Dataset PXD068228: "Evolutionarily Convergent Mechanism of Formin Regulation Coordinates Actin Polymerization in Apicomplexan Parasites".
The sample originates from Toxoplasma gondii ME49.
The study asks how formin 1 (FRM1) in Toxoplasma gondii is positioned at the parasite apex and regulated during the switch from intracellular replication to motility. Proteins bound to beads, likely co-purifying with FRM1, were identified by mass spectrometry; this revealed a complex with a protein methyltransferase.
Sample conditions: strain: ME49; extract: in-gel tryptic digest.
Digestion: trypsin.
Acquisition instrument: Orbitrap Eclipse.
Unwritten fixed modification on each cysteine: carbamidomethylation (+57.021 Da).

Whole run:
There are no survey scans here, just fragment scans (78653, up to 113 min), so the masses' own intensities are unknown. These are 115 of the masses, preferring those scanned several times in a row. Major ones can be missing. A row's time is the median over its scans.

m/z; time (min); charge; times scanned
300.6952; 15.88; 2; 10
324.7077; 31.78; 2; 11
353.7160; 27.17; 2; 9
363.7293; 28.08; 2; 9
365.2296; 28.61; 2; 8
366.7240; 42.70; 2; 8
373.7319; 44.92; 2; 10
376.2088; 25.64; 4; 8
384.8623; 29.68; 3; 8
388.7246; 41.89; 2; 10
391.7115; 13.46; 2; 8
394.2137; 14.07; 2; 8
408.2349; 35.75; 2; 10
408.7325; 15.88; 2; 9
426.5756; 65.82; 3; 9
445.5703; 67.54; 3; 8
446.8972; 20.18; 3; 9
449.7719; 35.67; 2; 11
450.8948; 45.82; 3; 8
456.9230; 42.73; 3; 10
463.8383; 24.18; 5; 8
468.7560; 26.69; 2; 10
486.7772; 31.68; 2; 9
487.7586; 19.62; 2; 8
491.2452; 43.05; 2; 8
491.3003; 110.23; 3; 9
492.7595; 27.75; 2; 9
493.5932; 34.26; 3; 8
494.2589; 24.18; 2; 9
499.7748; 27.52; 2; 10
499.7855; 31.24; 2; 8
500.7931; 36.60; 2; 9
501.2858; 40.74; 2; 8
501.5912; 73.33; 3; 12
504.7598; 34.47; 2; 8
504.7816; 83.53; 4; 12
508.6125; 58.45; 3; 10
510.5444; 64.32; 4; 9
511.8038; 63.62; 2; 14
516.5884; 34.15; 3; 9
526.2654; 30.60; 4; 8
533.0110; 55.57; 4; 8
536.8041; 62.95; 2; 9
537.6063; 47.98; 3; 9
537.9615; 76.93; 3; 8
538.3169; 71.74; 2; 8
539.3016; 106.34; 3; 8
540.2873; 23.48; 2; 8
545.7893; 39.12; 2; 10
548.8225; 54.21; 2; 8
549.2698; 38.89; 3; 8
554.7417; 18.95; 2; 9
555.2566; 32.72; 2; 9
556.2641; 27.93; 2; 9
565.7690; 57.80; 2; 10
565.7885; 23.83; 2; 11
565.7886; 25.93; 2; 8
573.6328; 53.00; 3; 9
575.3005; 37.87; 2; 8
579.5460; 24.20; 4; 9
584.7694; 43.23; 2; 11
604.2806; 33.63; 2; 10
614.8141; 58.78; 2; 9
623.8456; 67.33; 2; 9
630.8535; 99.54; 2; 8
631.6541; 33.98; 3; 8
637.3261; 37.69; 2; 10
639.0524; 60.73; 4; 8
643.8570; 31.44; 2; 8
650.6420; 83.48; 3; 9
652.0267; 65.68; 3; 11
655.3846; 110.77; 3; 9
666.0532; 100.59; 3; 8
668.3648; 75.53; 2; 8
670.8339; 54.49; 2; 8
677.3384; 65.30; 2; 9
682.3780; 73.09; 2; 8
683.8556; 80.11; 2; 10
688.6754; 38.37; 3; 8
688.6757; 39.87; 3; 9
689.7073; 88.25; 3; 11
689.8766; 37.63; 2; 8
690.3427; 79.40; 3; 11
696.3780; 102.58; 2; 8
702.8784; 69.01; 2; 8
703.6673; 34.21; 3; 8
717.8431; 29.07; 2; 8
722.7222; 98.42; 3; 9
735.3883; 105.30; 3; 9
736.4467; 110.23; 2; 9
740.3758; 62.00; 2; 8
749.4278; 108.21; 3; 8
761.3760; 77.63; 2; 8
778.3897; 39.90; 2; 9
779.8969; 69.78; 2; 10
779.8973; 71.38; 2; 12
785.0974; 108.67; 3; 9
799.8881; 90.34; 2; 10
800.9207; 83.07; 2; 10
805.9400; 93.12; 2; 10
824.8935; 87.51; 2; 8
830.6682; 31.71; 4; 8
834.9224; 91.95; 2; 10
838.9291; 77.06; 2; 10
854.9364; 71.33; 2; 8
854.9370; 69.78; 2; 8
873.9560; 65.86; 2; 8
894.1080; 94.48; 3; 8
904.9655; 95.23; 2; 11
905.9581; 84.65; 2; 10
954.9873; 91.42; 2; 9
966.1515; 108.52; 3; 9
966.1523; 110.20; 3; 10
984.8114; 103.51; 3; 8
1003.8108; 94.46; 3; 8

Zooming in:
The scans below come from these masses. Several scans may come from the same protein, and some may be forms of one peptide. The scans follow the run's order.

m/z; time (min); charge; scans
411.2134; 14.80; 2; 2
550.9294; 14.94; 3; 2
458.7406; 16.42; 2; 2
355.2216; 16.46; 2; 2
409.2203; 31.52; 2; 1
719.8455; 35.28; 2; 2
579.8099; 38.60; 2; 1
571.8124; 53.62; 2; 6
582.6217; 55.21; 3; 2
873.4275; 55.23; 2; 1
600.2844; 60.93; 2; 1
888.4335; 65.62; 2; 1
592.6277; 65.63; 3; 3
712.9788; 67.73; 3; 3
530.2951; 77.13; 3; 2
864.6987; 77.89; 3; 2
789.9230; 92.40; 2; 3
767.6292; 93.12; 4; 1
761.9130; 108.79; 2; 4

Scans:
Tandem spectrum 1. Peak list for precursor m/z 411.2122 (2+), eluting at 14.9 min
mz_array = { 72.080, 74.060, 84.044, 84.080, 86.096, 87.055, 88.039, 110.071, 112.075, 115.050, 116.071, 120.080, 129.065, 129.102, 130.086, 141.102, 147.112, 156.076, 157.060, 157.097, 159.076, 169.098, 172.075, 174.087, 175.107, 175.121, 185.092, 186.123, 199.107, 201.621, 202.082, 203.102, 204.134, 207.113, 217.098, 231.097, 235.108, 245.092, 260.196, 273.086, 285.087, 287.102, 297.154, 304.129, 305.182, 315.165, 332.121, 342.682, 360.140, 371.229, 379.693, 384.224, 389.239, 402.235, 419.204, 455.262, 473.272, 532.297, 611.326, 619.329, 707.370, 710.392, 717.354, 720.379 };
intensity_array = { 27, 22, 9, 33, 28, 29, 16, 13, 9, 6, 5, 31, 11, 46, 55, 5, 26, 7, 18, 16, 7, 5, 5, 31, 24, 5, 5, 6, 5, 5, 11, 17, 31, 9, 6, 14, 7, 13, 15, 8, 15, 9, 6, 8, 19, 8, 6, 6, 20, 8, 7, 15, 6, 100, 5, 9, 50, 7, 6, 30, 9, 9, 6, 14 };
What it could be:
1. NSFAPTGK	99%
Explained peaks: 74.060 imm T, 84.080 imm K-NH3, 87.055 a1+, 120.080 imm F, 129.102 y1-H2O+, 130.086 y1-NH3+, 141.102 internal AP-CO, 147.112 y1+, 159.076 internal TG, 169.098 internal AP, 174.087 a2+, 186.123 y2-H2O+, 199.107 internal PT, 201.621 y4++, 202.082 b2+, 204.134 y2+, 207.113 internal SF-CO, 217.098 internal SF-H2O, 235.108 internal SF, 305.182 y3+, 332.121 b3-NH3+, 384.224 y4-H2O+, 402.235 y4+, 455.262 y5-H2O+, 473.272 y5+, 707.370 y7+

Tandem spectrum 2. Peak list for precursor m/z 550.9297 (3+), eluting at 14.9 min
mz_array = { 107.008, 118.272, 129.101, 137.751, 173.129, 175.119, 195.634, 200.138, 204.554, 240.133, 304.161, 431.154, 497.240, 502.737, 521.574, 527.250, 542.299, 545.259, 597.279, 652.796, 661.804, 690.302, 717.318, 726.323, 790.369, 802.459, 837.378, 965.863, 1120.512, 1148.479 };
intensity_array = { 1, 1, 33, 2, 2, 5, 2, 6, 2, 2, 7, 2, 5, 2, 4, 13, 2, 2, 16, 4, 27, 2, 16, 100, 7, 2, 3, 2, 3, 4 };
What it could be:
1. AKEEAERFEQEER	99%
Explained peaks: 175.119 y1+, 200.138 b2+, 304.161 y2+, 497.240 y7++, 527.250 y12+++, 597.279 y9++, 652.796 y10-H2O++, 661.804 y10++, 690.302 y5+, 717.318 y11-H2O++, 726.323 y11++, 790.369 y12++, 837.378 y6+

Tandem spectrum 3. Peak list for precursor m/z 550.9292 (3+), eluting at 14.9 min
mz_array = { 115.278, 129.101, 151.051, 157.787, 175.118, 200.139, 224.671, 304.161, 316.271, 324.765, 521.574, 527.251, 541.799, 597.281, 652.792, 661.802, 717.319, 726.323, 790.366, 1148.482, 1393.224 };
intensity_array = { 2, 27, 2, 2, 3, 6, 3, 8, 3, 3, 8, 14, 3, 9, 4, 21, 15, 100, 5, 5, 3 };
Same precursor as scan 2 and at about the same time. Recurring here: that scan's b2+, y1+, y2+, y9++, y10++, y11++, y12++ and y12+++.
What it could be:
1. AKEEAERFEQEER	99%
Explained peaks: 175.118 y1+, 200.139 b2+, 304.161 y2+, 527.251 y12+++, 597.281 y9++, 652.792 y10-H2O++, 661.802 y10++, 717.319 y11-H2O++, 726.323 y11++, 790.366 y12++

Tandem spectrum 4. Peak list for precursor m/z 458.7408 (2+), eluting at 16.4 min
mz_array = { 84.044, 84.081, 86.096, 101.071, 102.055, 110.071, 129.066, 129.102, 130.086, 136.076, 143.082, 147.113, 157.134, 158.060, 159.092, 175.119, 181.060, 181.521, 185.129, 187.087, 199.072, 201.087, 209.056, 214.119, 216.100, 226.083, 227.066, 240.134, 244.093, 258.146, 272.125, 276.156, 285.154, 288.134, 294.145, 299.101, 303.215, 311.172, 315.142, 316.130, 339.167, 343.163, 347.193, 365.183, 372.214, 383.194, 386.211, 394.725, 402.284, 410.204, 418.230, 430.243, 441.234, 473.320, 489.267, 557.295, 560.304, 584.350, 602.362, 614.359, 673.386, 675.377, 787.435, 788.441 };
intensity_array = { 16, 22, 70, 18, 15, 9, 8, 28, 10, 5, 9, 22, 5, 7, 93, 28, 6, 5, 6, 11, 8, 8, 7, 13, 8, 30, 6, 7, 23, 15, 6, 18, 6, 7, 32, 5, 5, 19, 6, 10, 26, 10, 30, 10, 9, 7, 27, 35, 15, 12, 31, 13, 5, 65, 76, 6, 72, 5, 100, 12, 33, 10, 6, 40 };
What it could be:
1. ENLAAAAEK	99%
Explained peaks: 84.044 imm E-H2O, 84.081 imm K-NH3, 86.096 imm L/I, 102.055 a1+, 129.102 y1-H2O+, 130.086 y1-NH3+, 147.113 y1+, 214.119 internal AAA, 216.100 a2+, 226.083 b2-H2O+, 227.066 b2-NH3+, 244.093 b2+, 258.146 y2-H2O+, 272.125 internal AAE, 276.156 y2+, 285.154 internal AAAA, 339.167 b3-H2O+, 343.163 internal AAAE, 347.193 y3+, 410.204 b4-H2O+, 418.230 y4+, 489.267 y5+, 560.304 y6+, 673.386 y7+, 787.435 y8+

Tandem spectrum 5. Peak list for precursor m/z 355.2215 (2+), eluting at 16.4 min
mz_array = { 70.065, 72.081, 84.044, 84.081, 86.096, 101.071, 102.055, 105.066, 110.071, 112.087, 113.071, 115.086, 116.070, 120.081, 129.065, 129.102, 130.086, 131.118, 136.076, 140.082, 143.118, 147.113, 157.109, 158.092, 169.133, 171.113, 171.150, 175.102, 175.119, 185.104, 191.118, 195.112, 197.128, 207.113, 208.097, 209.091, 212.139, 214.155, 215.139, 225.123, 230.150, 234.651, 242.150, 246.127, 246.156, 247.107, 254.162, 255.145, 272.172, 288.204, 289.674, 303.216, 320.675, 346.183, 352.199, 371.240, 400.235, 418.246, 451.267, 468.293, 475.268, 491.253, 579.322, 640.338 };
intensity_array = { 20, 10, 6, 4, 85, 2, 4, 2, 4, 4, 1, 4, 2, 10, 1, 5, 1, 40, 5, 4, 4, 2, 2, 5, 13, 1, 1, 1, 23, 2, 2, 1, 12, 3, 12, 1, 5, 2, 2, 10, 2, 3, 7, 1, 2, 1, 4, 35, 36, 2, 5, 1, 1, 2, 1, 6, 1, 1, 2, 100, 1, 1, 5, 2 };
What it could be:
1. AVAPVPR	98%
Explained peaks: 70.065 imm P, 72.081 imm V, 112.087 imm R-NH3, 143.118 a2+, 157.109 y1-H2O+, 158.092 y1-NH3+, 169.133 internal PV-CO, 171.113 b2+, 175.119 y1+, 197.128 internal PV, 214.155 a3+, 234.651 y4++, 242.150 b3+, 254.162 y2-H2O+, 255.145 y2-NH3+, 272.172 y2+, 371.240 y3+, 451.267 y4-NH3+, 468.293 y4+

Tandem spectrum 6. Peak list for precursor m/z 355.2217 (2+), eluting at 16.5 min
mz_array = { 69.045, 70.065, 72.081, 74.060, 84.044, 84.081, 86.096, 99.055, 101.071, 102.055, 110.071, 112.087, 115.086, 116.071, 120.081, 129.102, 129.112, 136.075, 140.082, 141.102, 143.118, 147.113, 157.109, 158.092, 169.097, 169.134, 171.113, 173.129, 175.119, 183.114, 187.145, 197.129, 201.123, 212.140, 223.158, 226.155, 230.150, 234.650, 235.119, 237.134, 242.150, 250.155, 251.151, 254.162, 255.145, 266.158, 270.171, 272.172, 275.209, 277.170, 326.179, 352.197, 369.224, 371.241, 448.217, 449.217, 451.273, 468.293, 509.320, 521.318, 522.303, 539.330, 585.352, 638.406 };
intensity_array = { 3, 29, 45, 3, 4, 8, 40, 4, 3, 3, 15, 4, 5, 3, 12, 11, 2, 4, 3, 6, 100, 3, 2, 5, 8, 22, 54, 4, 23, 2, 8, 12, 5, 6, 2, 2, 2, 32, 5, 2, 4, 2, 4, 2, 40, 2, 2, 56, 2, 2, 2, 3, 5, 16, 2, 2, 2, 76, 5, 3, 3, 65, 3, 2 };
Same precursor as scan 5 and at about the same time. Recurring here: scan 5's b2+, b3+, y1+, y2+, y3+, y4+ and y4++.
What it could be:
1. AVAPVPR	99%
Explained peaks: 70.065 imm P, 72.081 imm V, 112.087 imm R-NH3, 129.112 imm R, 141.102 internal AP-CO, 143.118 a2+, 157.109 y1-H2O+, 158.092 y1-NH3+, 169.097 internal AP, 169.134 internal PV-CO, 171.113 b2+, 175.119 y1+, 197.129 internal PV, 234.650 y4++, 242.150 b3+, 254.162 y2-H2O+, 255.145 y2-NH3+, 270.171 y5++, 272.172 y2+, 371.241 y3+, 468.293 y4+, 522.303 y5-NH3+, 539.330 y5+

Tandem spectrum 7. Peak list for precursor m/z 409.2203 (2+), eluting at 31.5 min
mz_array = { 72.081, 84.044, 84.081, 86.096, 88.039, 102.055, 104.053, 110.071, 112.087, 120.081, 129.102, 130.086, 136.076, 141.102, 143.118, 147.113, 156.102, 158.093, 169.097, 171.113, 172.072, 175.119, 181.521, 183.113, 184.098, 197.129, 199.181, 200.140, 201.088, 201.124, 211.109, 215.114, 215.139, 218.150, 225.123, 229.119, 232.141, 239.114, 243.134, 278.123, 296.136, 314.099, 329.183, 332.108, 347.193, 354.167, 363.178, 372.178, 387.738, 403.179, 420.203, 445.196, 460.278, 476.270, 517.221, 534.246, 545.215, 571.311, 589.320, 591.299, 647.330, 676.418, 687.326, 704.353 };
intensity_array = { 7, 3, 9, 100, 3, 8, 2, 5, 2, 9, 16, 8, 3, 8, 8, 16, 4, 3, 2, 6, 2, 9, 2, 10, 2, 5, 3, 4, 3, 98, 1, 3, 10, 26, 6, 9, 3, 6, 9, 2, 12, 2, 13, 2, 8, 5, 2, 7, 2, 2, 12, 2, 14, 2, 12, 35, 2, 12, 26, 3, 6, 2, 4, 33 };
What it could be:
1. LGINGMGR	99%
Explained peaks: 86.096 imm L/I, 104.053 imm M, 112.087 imm R-NH3, 143.118 a2+, 158.093 y1-NH3+, 171.113 b2+, 175.119 y1+, 215.114 y2-NH3+, 232.141 y2+, 363.178 y3+, 403.179 y4-NH3+, 420.203 y4+, 517.221 y5-NH3+, 534.246 y5+, 647.330 y6+, 687.326 y7-NH3+, 704.353 y7+

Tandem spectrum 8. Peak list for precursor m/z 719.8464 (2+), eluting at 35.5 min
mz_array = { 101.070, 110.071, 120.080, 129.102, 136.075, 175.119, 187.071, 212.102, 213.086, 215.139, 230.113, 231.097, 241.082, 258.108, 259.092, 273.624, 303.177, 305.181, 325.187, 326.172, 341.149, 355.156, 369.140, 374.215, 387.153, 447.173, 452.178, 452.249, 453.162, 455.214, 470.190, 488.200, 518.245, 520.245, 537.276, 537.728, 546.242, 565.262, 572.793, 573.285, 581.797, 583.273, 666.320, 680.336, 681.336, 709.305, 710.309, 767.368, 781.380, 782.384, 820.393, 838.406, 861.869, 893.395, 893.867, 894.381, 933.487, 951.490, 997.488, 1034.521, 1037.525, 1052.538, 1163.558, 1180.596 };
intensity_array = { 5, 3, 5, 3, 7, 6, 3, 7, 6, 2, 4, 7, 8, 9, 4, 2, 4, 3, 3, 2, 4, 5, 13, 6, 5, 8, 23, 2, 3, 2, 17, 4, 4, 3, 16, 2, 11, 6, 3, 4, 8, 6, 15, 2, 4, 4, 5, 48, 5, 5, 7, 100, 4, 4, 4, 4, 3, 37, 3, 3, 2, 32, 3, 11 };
What it could be:
1. EEQTLATEYAQR	99%
Explained peaks: 101.070 imm Q, 136.075 imm Y, 175.119 y1+, 212.102 internal QT-H2O, 215.139 internal TL, 230.113 internal QT, 231.097 a2+, 241.082 b2-H2O+, 258.108 internal EQ, 259.092 b2+, 303.177 y2+, 369.140 b3-H2O+, 374.215 y3+, 387.153 b3+, 470.190 b4-H2O+, 488.200 b4+, 537.276 y4+, 581.797 y10-H2O++, 583.273 b5-H2O+, 666.320 y5+, 767.368 y6+, 820.393 y7-H2O+, 838.406 y7+, 933.487 y8-H2O+, 951.490 y8+, 1034.521 y9-H2O+, 1052.538 y9+, 1180.596 y10+

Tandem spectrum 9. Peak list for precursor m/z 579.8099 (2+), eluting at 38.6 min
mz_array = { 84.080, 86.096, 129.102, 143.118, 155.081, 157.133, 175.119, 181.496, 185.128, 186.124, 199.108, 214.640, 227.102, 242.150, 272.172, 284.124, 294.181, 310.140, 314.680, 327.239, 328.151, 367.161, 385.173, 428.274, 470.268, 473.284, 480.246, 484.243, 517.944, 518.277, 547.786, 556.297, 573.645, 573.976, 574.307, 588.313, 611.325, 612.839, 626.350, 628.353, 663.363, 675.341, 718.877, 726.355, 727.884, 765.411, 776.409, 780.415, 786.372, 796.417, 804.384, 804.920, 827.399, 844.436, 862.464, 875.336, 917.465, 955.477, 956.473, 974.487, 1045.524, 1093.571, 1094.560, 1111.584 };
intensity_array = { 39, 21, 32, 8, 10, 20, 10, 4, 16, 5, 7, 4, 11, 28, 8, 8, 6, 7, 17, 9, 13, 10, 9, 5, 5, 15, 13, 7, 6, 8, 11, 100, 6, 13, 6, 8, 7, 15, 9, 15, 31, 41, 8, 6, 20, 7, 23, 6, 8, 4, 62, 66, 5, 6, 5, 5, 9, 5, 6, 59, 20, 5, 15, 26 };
What it could be:
1. LAGLESDVQAR	99%
Explained peaks: 86.096 imm L/I, 157.133 a2+, 175.119 y1+, 185.128 b2+, 242.150 b3+, 473.284 y4+, 588.313 y5+, 675.341 y6+, 786.372 y7-H2O+, 804.384 y7+, 917.465 y8+, 956.473 y9-H2O+, 974.487 y9+, 1045.524 y10+
Looks chimeric with: KGPETIPGLTDAERPR (3+, m/z 579.65): 186.124 b2+, 272.172 y2+, 428.274 y3+, 626.350 b6+, 628.353 y5+, 1111.584 y10+

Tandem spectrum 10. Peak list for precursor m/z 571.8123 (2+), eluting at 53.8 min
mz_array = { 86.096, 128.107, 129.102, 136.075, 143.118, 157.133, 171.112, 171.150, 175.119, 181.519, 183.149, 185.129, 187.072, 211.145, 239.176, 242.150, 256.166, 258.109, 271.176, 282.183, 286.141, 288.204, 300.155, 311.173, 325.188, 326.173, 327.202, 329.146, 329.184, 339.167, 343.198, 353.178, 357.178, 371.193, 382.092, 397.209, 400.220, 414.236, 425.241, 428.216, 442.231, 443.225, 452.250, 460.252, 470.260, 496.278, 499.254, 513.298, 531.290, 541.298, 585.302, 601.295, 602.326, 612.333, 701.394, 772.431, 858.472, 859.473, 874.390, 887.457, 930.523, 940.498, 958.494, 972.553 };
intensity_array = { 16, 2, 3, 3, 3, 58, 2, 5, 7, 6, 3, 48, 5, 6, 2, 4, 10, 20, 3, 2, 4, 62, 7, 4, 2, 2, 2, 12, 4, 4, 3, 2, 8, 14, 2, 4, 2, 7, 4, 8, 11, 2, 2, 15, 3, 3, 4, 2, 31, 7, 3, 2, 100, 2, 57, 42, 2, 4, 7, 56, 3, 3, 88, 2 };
What it could be:
1. ALADAVAAGDLR	99%
Explained peaks: 86.096 imm L/I, 143.118 internal AV-CO, 157.133 a2+, 171.112 internal AV, 175.119 y1+, 185.129 b2+, 187.072 internal AD, 242.150 internal AVA, 256.166 b3+, 258.109 internal ADA, 271.176 y2-NH3+, 286.141 internal DAV, 288.204 y2+, 300.155 internal LAD, 343.198 a4+, 353.178 b4-H2O+, 357.178 internal ADAV, 371.193 b4+, 414.236 a5+, 442.231 b5+, 443.225 y4-NH3+, 460.252 y4+, 531.290 y5+, 541.298 b6+, 585.302 y6-NH3+, 602.326 y6+, 612.333 b7+, 701.394 y7+, 772.431 y8+, 887.457 y9+, 958.494 y10+

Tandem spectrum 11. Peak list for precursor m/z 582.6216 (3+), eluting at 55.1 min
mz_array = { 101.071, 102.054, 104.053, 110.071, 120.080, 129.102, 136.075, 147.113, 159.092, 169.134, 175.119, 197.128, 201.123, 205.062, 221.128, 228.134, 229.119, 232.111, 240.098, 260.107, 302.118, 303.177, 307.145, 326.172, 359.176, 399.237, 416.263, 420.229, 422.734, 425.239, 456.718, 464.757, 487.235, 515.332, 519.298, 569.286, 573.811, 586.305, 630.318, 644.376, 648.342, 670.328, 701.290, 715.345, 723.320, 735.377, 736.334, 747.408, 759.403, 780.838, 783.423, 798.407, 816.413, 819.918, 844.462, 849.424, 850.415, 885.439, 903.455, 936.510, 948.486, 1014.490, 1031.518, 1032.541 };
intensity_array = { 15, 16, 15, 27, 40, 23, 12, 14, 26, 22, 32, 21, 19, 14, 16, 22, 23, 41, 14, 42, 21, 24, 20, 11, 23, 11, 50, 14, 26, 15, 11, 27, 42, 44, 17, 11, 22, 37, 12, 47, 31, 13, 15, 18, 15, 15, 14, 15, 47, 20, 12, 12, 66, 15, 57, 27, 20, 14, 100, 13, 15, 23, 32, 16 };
What it could be:
1. CVVQVEQSGDEVLQR	99%
Explained peaks: 101.071 imm Q, 102.054 imm E, 175.119 y1+, 201.123 internal VE-CO, 228.134 internal VQ, 229.119 internal VE, 232.111 a2+, 260.107 b2+, 303.177 y2+, 359.176 b3+, 399.237 y3-NH3+, 416.263 y3+, 487.235 b4+, 515.332 y4+, 569.286 b5-NH3+, 586.305 b5+, 630.318 y11++, 644.376 y5+, 715.345 b6+, 735.377 y13-NH3++, 759.403 y6+, 798.407 y7-H2O+, 816.413 y7+, 885.439 y8-H2O+, 903.455 y8+, 1014.490 y9-NH3+, 1031.518 y9+

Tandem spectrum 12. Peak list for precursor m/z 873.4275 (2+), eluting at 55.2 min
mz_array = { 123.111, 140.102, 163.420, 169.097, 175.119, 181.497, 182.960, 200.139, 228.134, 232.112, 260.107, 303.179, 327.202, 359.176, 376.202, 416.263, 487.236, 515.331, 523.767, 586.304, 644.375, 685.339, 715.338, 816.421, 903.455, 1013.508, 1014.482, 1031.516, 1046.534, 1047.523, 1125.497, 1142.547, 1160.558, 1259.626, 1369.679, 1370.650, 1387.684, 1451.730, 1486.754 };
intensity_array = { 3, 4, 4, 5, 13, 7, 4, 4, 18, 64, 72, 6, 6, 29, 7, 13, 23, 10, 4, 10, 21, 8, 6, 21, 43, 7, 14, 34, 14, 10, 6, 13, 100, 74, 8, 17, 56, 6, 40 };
Same neutral mass as scan 11, in a different charge state and at about the same time. The peaks in common include scan 11's y1+, y2+, y3+, y4+, y5+, y7+, y8+ and y9+.
What it could be:
1. CVVQVEQSGDEVLQR	99%
Explained peaks: 175.119 y1+, 200.139 internal VQ-CO, 228.134 internal VQ, 232.112 a2+, 260.107 b2+, 303.179 y2+, 327.202 internal VVQ, 359.176 b3+, 416.263 y3+, 487.236 b4+, 515.331 y4+, 586.304 b5+, 644.375 y5+, 685.339 y12-H2O++, 715.338 b6+, 816.421 y7+, 903.455 y8+, 1013.508 y9-H2O+, 1014.482 y9-NH3+, 1031.516 y9+, 1142.547 y10-H2O+, 1160.558 y10+, 1259.626 y11+, 1369.679 y12-H2O+, 1370.650 y12-NH3+, 1387.684 y12+, 1486.754 y13+

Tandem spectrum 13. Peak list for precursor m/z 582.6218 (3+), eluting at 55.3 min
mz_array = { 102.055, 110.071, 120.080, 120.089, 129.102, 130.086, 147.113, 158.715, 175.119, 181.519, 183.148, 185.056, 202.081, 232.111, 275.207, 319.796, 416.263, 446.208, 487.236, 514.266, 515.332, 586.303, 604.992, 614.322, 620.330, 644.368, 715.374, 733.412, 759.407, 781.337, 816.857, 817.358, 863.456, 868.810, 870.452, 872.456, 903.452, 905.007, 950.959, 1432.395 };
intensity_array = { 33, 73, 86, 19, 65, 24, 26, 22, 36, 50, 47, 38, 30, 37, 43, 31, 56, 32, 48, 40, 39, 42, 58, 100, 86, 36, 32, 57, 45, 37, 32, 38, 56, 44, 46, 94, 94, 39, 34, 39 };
Same precursor as scan 11 and at about the same time. The peaks in common include scan 11's b4+, b5+, y1+, y3+, y4+, y5+, y6+ and y8+.
What it could be:
1. CVVQVEQSGDEVLQR	99%
Explained peaks: 102.055 imm E, 175.119 y1+, 232.111 a2+, 416.263 y3+, 487.236 b4+, 515.332 y4+, 586.303 b5+, 644.368 y5+, 759.407 y6+, 903.452 y8+

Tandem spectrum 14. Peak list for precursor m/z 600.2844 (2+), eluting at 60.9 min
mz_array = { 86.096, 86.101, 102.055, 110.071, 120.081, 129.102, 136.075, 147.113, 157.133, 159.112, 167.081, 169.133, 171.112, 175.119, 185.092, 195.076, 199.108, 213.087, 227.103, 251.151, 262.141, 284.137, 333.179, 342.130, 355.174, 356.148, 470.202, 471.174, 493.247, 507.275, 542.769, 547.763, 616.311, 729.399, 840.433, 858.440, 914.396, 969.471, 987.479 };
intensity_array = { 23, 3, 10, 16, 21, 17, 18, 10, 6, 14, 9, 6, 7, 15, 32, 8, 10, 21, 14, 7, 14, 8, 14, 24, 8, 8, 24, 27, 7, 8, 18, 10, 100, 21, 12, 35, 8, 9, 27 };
What it could be:
1. DPEEIPWADK	99%
Explained peaks: 86.096 imm L/I, 102.055 imm E, 129.102 y1-H2O+, 147.113 y1+, 185.092 a2+, 195.076 b2-H2O+, 199.108 internal PE-CO, 213.087 b2+, 227.103 internal PE, 262.141 y2+, 333.179 y3+, 342.130 b3+, 356.148 internal PEE, 470.202 internal PWAD, 471.174 b4+, 542.769 y9++, 616.311 y5+, 729.399 y6+, 840.433 y7-H2O+, 858.440 y7+, 969.471 y8-H2O+, 987.479 y8+

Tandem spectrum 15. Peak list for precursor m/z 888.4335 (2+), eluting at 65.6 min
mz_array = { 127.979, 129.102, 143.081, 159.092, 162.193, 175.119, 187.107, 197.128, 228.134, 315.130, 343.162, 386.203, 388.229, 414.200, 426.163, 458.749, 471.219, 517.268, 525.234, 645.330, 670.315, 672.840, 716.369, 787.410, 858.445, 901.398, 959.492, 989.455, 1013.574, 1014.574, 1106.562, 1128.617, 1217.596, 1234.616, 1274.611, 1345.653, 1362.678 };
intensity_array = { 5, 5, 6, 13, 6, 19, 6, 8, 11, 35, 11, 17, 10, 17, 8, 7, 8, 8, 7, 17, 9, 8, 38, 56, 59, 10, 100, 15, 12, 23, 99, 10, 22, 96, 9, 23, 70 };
What it could be:
1. AAGDVQQFTAAAQEAAAR	90%
Explained peaks: 143.081 b2+, 175.119 y1+, 228.134 internal VQ, 315.130 b4+, 343.162 internal DVQ, 386.203 a5+, 388.229 y4+, 414.200 b5+, 471.219 internal DVQQ, 517.268 y5+, 525.234 b6-NH3+, 645.330 y6+, 670.315 b7+, 672.840 y13-H2O++, 716.369 y7+, 787.410 y8+, 858.445 y9+, 901.398 b9-NH3+, 959.492 y10+, 989.455 b10+, 1106.562 y11+, 1217.596 y12-NH3+, 1234.616 y12+, 1345.653 y13-NH3+, 1362.678 y13+

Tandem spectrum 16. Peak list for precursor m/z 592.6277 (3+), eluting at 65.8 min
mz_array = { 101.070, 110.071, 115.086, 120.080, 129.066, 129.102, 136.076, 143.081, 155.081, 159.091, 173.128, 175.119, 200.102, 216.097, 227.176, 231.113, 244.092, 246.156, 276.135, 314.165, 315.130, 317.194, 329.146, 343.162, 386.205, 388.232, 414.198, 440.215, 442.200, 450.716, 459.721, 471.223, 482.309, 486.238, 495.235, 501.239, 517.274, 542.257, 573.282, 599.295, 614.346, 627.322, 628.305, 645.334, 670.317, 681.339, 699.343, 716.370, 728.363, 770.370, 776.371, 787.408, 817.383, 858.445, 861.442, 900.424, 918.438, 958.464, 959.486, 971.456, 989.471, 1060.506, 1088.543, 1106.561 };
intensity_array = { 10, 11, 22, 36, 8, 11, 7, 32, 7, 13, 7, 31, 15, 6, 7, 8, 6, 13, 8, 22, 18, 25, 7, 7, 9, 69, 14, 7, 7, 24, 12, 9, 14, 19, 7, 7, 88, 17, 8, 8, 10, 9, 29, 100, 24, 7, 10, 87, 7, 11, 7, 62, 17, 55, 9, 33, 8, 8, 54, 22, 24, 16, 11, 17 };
Same neutral mass as scan 15, at another charge and at about the same time. The peaks in common include that scan's y4+, y5+, y6+, y7+, y8+, y9+, y10+ and y11+.
What it could be:
1. AAGDVQQFTAAAQEAAAR	99%
Explained peaks: 101.070 imm Q, 115.086 a2+, 120.080 imm F, 129.066 internal AG, 143.081 b2+, 175.119 y1+, 200.102 b3+, 244.092 internal AGD, 246.156 y2+, 276.135 internal QF, 314.165 y6-H2O++, 315.130 b4+, 317.194 y3+, 329.146 internal AQE, 343.162 internal DVQ, 386.205 a5+, 388.232 y4+, 414.198 b5+, 471.223 internal DVQQ, 517.274 y5+, 542.257 b6+, 627.322 y6-H2O+, 628.305 y6-NH3+, 645.334 y6+, 670.317 b7+, 699.343 y7-NH3+, 716.370 y7+, 787.408 y8+, 817.383 b8+, 858.445 y9+, 900.424 b9-H2O+, 918.438 b9+, 959.486 y10+, 971.456 b10-H2O+, 989.471 b10+, 1060.506 b11+, 1088.543 y11-H2O+, 1106.561 y11+

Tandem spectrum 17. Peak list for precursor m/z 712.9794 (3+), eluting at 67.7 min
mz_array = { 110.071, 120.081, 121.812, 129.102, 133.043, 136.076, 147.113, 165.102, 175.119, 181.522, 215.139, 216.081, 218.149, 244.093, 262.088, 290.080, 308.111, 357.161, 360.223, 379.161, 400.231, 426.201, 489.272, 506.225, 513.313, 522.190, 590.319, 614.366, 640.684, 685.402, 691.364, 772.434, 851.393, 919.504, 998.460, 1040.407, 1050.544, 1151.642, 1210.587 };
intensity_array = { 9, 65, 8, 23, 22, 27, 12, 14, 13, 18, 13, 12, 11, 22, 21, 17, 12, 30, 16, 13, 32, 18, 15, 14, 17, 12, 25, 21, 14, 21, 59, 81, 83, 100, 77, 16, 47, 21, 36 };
What it could be:
1. GADYVCESTGVFCTTEAAAK	99%
Explained peaks: 120.081 imm F, 129.102 y1-H2O+, 133.043 imm C(cam), 136.076 imm Y, 147.113 y1+, 218.149 y2+, 244.093 b3+, 290.080 internal CE, 360.223 y4+, 426.201 y8++, 489.272 y5+, 506.225 b5+, 590.319 y6+, 691.364 y7+, 851.393 y8+, 998.460 y9+, 1040.407 b10+

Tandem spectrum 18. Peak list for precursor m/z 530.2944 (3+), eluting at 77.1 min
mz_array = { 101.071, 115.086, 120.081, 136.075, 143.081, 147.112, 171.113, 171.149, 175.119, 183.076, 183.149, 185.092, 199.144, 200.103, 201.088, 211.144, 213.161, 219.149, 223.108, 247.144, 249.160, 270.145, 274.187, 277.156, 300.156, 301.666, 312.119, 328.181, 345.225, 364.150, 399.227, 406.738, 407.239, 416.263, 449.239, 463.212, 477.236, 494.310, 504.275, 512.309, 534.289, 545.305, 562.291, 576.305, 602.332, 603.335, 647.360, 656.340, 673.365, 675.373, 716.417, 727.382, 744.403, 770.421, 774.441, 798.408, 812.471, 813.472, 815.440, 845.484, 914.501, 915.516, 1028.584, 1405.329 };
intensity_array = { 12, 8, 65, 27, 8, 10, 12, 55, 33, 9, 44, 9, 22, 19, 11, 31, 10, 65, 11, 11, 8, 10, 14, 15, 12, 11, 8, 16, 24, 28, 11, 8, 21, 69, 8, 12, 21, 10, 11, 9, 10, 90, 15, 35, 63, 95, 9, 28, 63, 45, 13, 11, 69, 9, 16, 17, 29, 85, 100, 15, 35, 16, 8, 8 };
What it could be:
1. VVAEYLVAAQEAAVR	99%
Explained peaks: 101.071 imm Q, 115.086 internal AA-CO, 136.075 imm Y, 143.081 internal AA, 171.113 internal VA, 171.149 a2+, 175.119 y1+, 183.076 internal AE-H2O, 199.144 b2+, 200.103 internal AQ, 201.088 internal AE, 213.161 internal LV, 249.160 internal YL-CO, 274.187 y2+, 277.156 internal YL, 300.156 internal VAE, 328.181 y6-H2O++, 345.225 y3+, 364.150 internal AEY, 399.227 b4+, 416.263 y4+, 449.239 y9-NH3++, 477.236 internal AEYL, 545.305 y5+, 562.291 b5+, 656.340 y6-NH3+, 673.365 y6+, 675.373 b6+, 727.382 y7-NH3+, 744.403 y7+, 774.441 b7+, 798.408 y8-NH3+, 815.440 y8+, 845.484 b8+, 914.501 y9+

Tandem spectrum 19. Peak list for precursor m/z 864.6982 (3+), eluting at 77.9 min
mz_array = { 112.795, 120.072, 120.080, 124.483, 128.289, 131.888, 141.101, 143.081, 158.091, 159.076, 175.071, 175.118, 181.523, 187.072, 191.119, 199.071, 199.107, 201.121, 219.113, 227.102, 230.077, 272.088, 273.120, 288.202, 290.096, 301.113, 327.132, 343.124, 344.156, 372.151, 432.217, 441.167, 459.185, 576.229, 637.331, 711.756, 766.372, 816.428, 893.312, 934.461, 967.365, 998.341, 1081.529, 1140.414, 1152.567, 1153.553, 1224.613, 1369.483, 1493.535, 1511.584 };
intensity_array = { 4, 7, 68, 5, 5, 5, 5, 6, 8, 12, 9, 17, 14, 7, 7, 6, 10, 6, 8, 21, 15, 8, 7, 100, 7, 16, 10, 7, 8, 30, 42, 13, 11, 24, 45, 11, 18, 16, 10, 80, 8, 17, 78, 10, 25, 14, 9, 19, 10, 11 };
What it could be:
1. GGDAASSGTCSESSDAAFAPEFSDLR	99%
Explained peaks: 120.080 imm F, 143.081 internal AA, 158.091 y1-NH3+, 159.076 internal AS, 175.071 internal SS, 175.118 y1+, 187.072 internal DA, 191.119 internal AF-CO, 199.107 internal PE-CO, 219.113 internal AF, 227.102 internal PE, 230.077 b3+, 272.088 internal SSD-H2O, 273.120 a4+, 288.202 y2+, 290.096 internal SSD, 301.113 b4+, 344.156 a5+, 372.151 b5+, 432.217 y7++, 441.167 b6-H2O+, 459.185 b6+, 576.229 internal PEFSD, 637.331 y5+, 766.372 y6+, 934.461 y8+, 1081.529 y9+, 1152.567 y10+, 1369.483 b15+, 1493.535 b17-H2O+

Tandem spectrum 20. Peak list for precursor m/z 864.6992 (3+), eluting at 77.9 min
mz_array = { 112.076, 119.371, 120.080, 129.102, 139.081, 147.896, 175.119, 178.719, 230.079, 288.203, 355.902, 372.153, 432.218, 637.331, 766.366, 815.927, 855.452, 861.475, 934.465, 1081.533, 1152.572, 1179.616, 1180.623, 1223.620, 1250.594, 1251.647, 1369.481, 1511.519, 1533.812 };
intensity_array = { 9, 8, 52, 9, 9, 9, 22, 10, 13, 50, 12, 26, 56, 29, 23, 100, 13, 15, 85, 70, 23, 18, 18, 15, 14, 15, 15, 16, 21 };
The same precursor as scan 19 and at about the same time. Recurring here: that scan's y1+, y2+, y5+, y6+, y7++, y8+, y9+ and y10+.
What it could be:
1. GGDAASSGTCSESSDAAFAPEFSDLR	90%
Explained peaks: 120.080 imm F, 175.119 y1+, 230.079 b3+, 288.203 y2+, 372.153 b5+, 432.218 y7++, 637.331 y5+, 766.366 y6+, 934.465 y8+, 1081.533 y9+, 1152.572 y10+, 1223.620 y11+, 1369.481 b15+

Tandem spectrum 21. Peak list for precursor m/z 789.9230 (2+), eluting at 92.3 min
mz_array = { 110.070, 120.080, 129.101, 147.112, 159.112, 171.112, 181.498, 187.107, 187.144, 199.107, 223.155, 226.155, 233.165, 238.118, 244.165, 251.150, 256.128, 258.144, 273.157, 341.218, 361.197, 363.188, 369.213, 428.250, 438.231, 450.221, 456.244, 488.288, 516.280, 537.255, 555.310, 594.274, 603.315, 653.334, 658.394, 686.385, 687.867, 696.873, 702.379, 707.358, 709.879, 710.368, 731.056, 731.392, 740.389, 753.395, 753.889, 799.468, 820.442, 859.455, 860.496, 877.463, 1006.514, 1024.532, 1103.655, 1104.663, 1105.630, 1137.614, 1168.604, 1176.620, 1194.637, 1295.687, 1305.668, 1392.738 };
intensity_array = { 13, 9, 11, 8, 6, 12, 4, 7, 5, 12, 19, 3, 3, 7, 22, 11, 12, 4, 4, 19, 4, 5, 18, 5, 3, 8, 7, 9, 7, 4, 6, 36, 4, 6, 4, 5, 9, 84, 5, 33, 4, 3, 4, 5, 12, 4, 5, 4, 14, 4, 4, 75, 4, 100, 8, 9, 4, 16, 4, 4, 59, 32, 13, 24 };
What it could be:
1. VSPTGLFGLLGSSSEK	99%
Explained peaks: 120.080 imm F, 129.101 y1-H2O+, 147.112 y1+, 159.112 a2+, 171.112 internal GL, 187.107 b2+, 199.107 internal PT, 238.118 internal PTG-H2O, 256.128 internal PTG, 258.144 y2-H2O+, 341.218 internal GLLG, 363.188 y3+, 369.213 internal PTGL, 450.221 y4+, 516.280 internal PTGLF, 537.255 y5+, 555.310 b6+, 594.274 y6+, 687.867 y14-H2O++, 696.873 y14++, 702.379 b7+, 707.358 y7+, 740.389 y15++, 820.442 y8+, 859.455 y9-H2O+, 877.463 y9+, 1006.514 y10-H2O+, 1024.532 y10+, 1137.614 y11+, 1176.620 y12-H2O+, 1194.637 y12+, 1295.687 y13+, 1392.738 y14+

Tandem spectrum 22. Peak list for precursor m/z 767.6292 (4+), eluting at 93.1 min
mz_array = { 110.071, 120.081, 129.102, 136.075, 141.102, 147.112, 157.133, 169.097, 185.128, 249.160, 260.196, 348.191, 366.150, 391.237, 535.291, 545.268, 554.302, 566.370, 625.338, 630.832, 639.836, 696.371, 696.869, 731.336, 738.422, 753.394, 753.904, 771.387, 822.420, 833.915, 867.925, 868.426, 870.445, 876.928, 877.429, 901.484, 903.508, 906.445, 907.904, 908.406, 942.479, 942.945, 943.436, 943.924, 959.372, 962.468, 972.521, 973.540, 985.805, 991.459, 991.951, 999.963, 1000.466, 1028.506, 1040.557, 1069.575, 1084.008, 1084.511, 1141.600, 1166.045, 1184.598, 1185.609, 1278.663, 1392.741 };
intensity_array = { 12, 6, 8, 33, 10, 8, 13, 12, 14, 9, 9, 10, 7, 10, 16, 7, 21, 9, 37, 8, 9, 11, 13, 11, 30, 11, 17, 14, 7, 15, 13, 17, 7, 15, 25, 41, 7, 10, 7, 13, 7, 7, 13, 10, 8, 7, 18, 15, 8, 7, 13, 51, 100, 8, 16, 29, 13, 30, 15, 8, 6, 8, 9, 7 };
What it could be:
1. IAMSRPDVAVTHINCSMDPAYIAYMLK	99%
Explained peaks: 110.071 imm H, 129.102 y1-H2O+, 136.075 imm Y, 141.102 internal PA-CO, 147.112 y1+, 157.133 a2+, 169.097 internal PA, 185.128 b2+, 260.196 y2+, 348.191 internal AYI, 366.150 internal AYM, 391.237 y3+, 535.291 y9++, 554.302 y4+, 625.338 y5+, 630.832 b12-H2O++, 639.836 b12++, 696.371 b13++, 696.869 b13++ 13C, 738.422 y6+, 753.394 b14++, 771.387 b7+, 867.925 b16-H2O++, 868.426 b16-NH3++, 870.445 b8+, 876.928 b16++, 877.429 b16++ 13C, 901.484 y7+, 972.521 y8+, 991.459 b18-NH3++, 999.963 b18++, 1000.466 b18++ 13C, 1040.557 b10+, 1069.575 y9+, 1084.008 b20++, 1084.511 b20++ 13C, 1141.600 b11+, 1184.598 y10+, 1185.609 y10+ 13C, 1278.663 b12+

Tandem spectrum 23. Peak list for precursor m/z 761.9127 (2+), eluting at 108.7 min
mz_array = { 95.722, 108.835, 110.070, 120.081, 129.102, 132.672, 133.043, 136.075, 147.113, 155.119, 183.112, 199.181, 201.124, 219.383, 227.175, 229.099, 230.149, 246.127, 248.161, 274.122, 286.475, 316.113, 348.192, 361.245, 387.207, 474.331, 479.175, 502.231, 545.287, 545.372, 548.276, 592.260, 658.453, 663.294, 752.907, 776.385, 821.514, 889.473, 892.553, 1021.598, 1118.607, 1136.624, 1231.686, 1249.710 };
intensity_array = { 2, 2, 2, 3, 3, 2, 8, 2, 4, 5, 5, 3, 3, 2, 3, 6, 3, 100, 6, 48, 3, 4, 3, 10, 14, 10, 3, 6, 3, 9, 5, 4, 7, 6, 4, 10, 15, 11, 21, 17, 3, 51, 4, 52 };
What it could be:
1. CLLDEAYLALLTK	99%
Explained peaks: 129.102 y1-H2O+, 133.043 a1+, 136.075 imm Y, 147.113 y1+, 199.181 internal LL-CO, 227.175 internal LL, 230.149 y2-H2O+, 246.127 a2+, 248.161 y2+, 274.122 b2+, 316.113 internal DEA, 348.192 internal AYL, 361.245 y3+, 387.207 b3+, 474.331 y4+, 502.231 b4+, 545.372 y5+, 658.453 y6+, 752.907 parent-H2O++, 821.514 y7+, 892.553 y8+, 1021.598 y9+, 1118.607 y10-H2O+, 1136.624 y10+, 1231.686 y11-H2O+, 1249.710 y11+

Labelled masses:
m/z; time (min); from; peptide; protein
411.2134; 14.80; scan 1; NSFAPTGK; GAPDH2
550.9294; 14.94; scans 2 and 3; AKEEAERFEQEER; GAPDH2
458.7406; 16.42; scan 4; ENLAAAAEK; GAPDH2
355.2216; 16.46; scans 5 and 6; AVAPVPR; GAPDH2
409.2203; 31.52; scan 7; LGINGMGR; GAPDH2
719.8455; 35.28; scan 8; EEQTLATEYAQR; GAPDH2
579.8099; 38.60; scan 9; LAGLESDVQAR; GAPDH2
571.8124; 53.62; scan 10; ALADAVAAGDLR; GAPDH2
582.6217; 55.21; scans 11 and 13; CVVQVEQSGDEVLQR; GAPDH2
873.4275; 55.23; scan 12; CVVQVEQSGDEVLQR; GAPDH2
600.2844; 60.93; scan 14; DPEEIPWADK; GAPDH2
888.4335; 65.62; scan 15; AAGDVQQFTAAAQEAAAR; GAPDH2
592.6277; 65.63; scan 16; AAGDVQQFTAAAQEAAAR; GAPDH2
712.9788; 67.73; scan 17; GADYVCESTGVFCTTEAAAK; GAPDH2
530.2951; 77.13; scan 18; VVAEYLVAAQEAAVR; GAPDH2
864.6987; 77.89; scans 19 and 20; GGDAASSGTCSESSDAAFAPEFSDLR; GAPDH2
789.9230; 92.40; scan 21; VSPTGLFGLLGSSSEK; GAPDH2
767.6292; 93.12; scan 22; IAMSRPDVAVTHINCSMDPAYIAYMLK; GAPDH2
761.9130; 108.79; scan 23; CLLDEAYLALLTK; GAPDH2

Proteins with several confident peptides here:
- Scans 1, 2, 3, 4, 5, 6, 7, 8, 9, 10, 11, 12, 13, 14, 15, 16, 17, 18, 19, 20, 21, 22 and 23: 17 peptides of Glyceraldehyde-3-phosphate dehydrogenase GAPDH2 (GAPDH2, A0A125YM60). These scans cover residues 111-140, 182-194, 198-223, 249-259, 269-283, 300-308, 338-349, 421-448, 610-617, 619-641, 648-655, 663-689 and 722-751 of its 995 residues.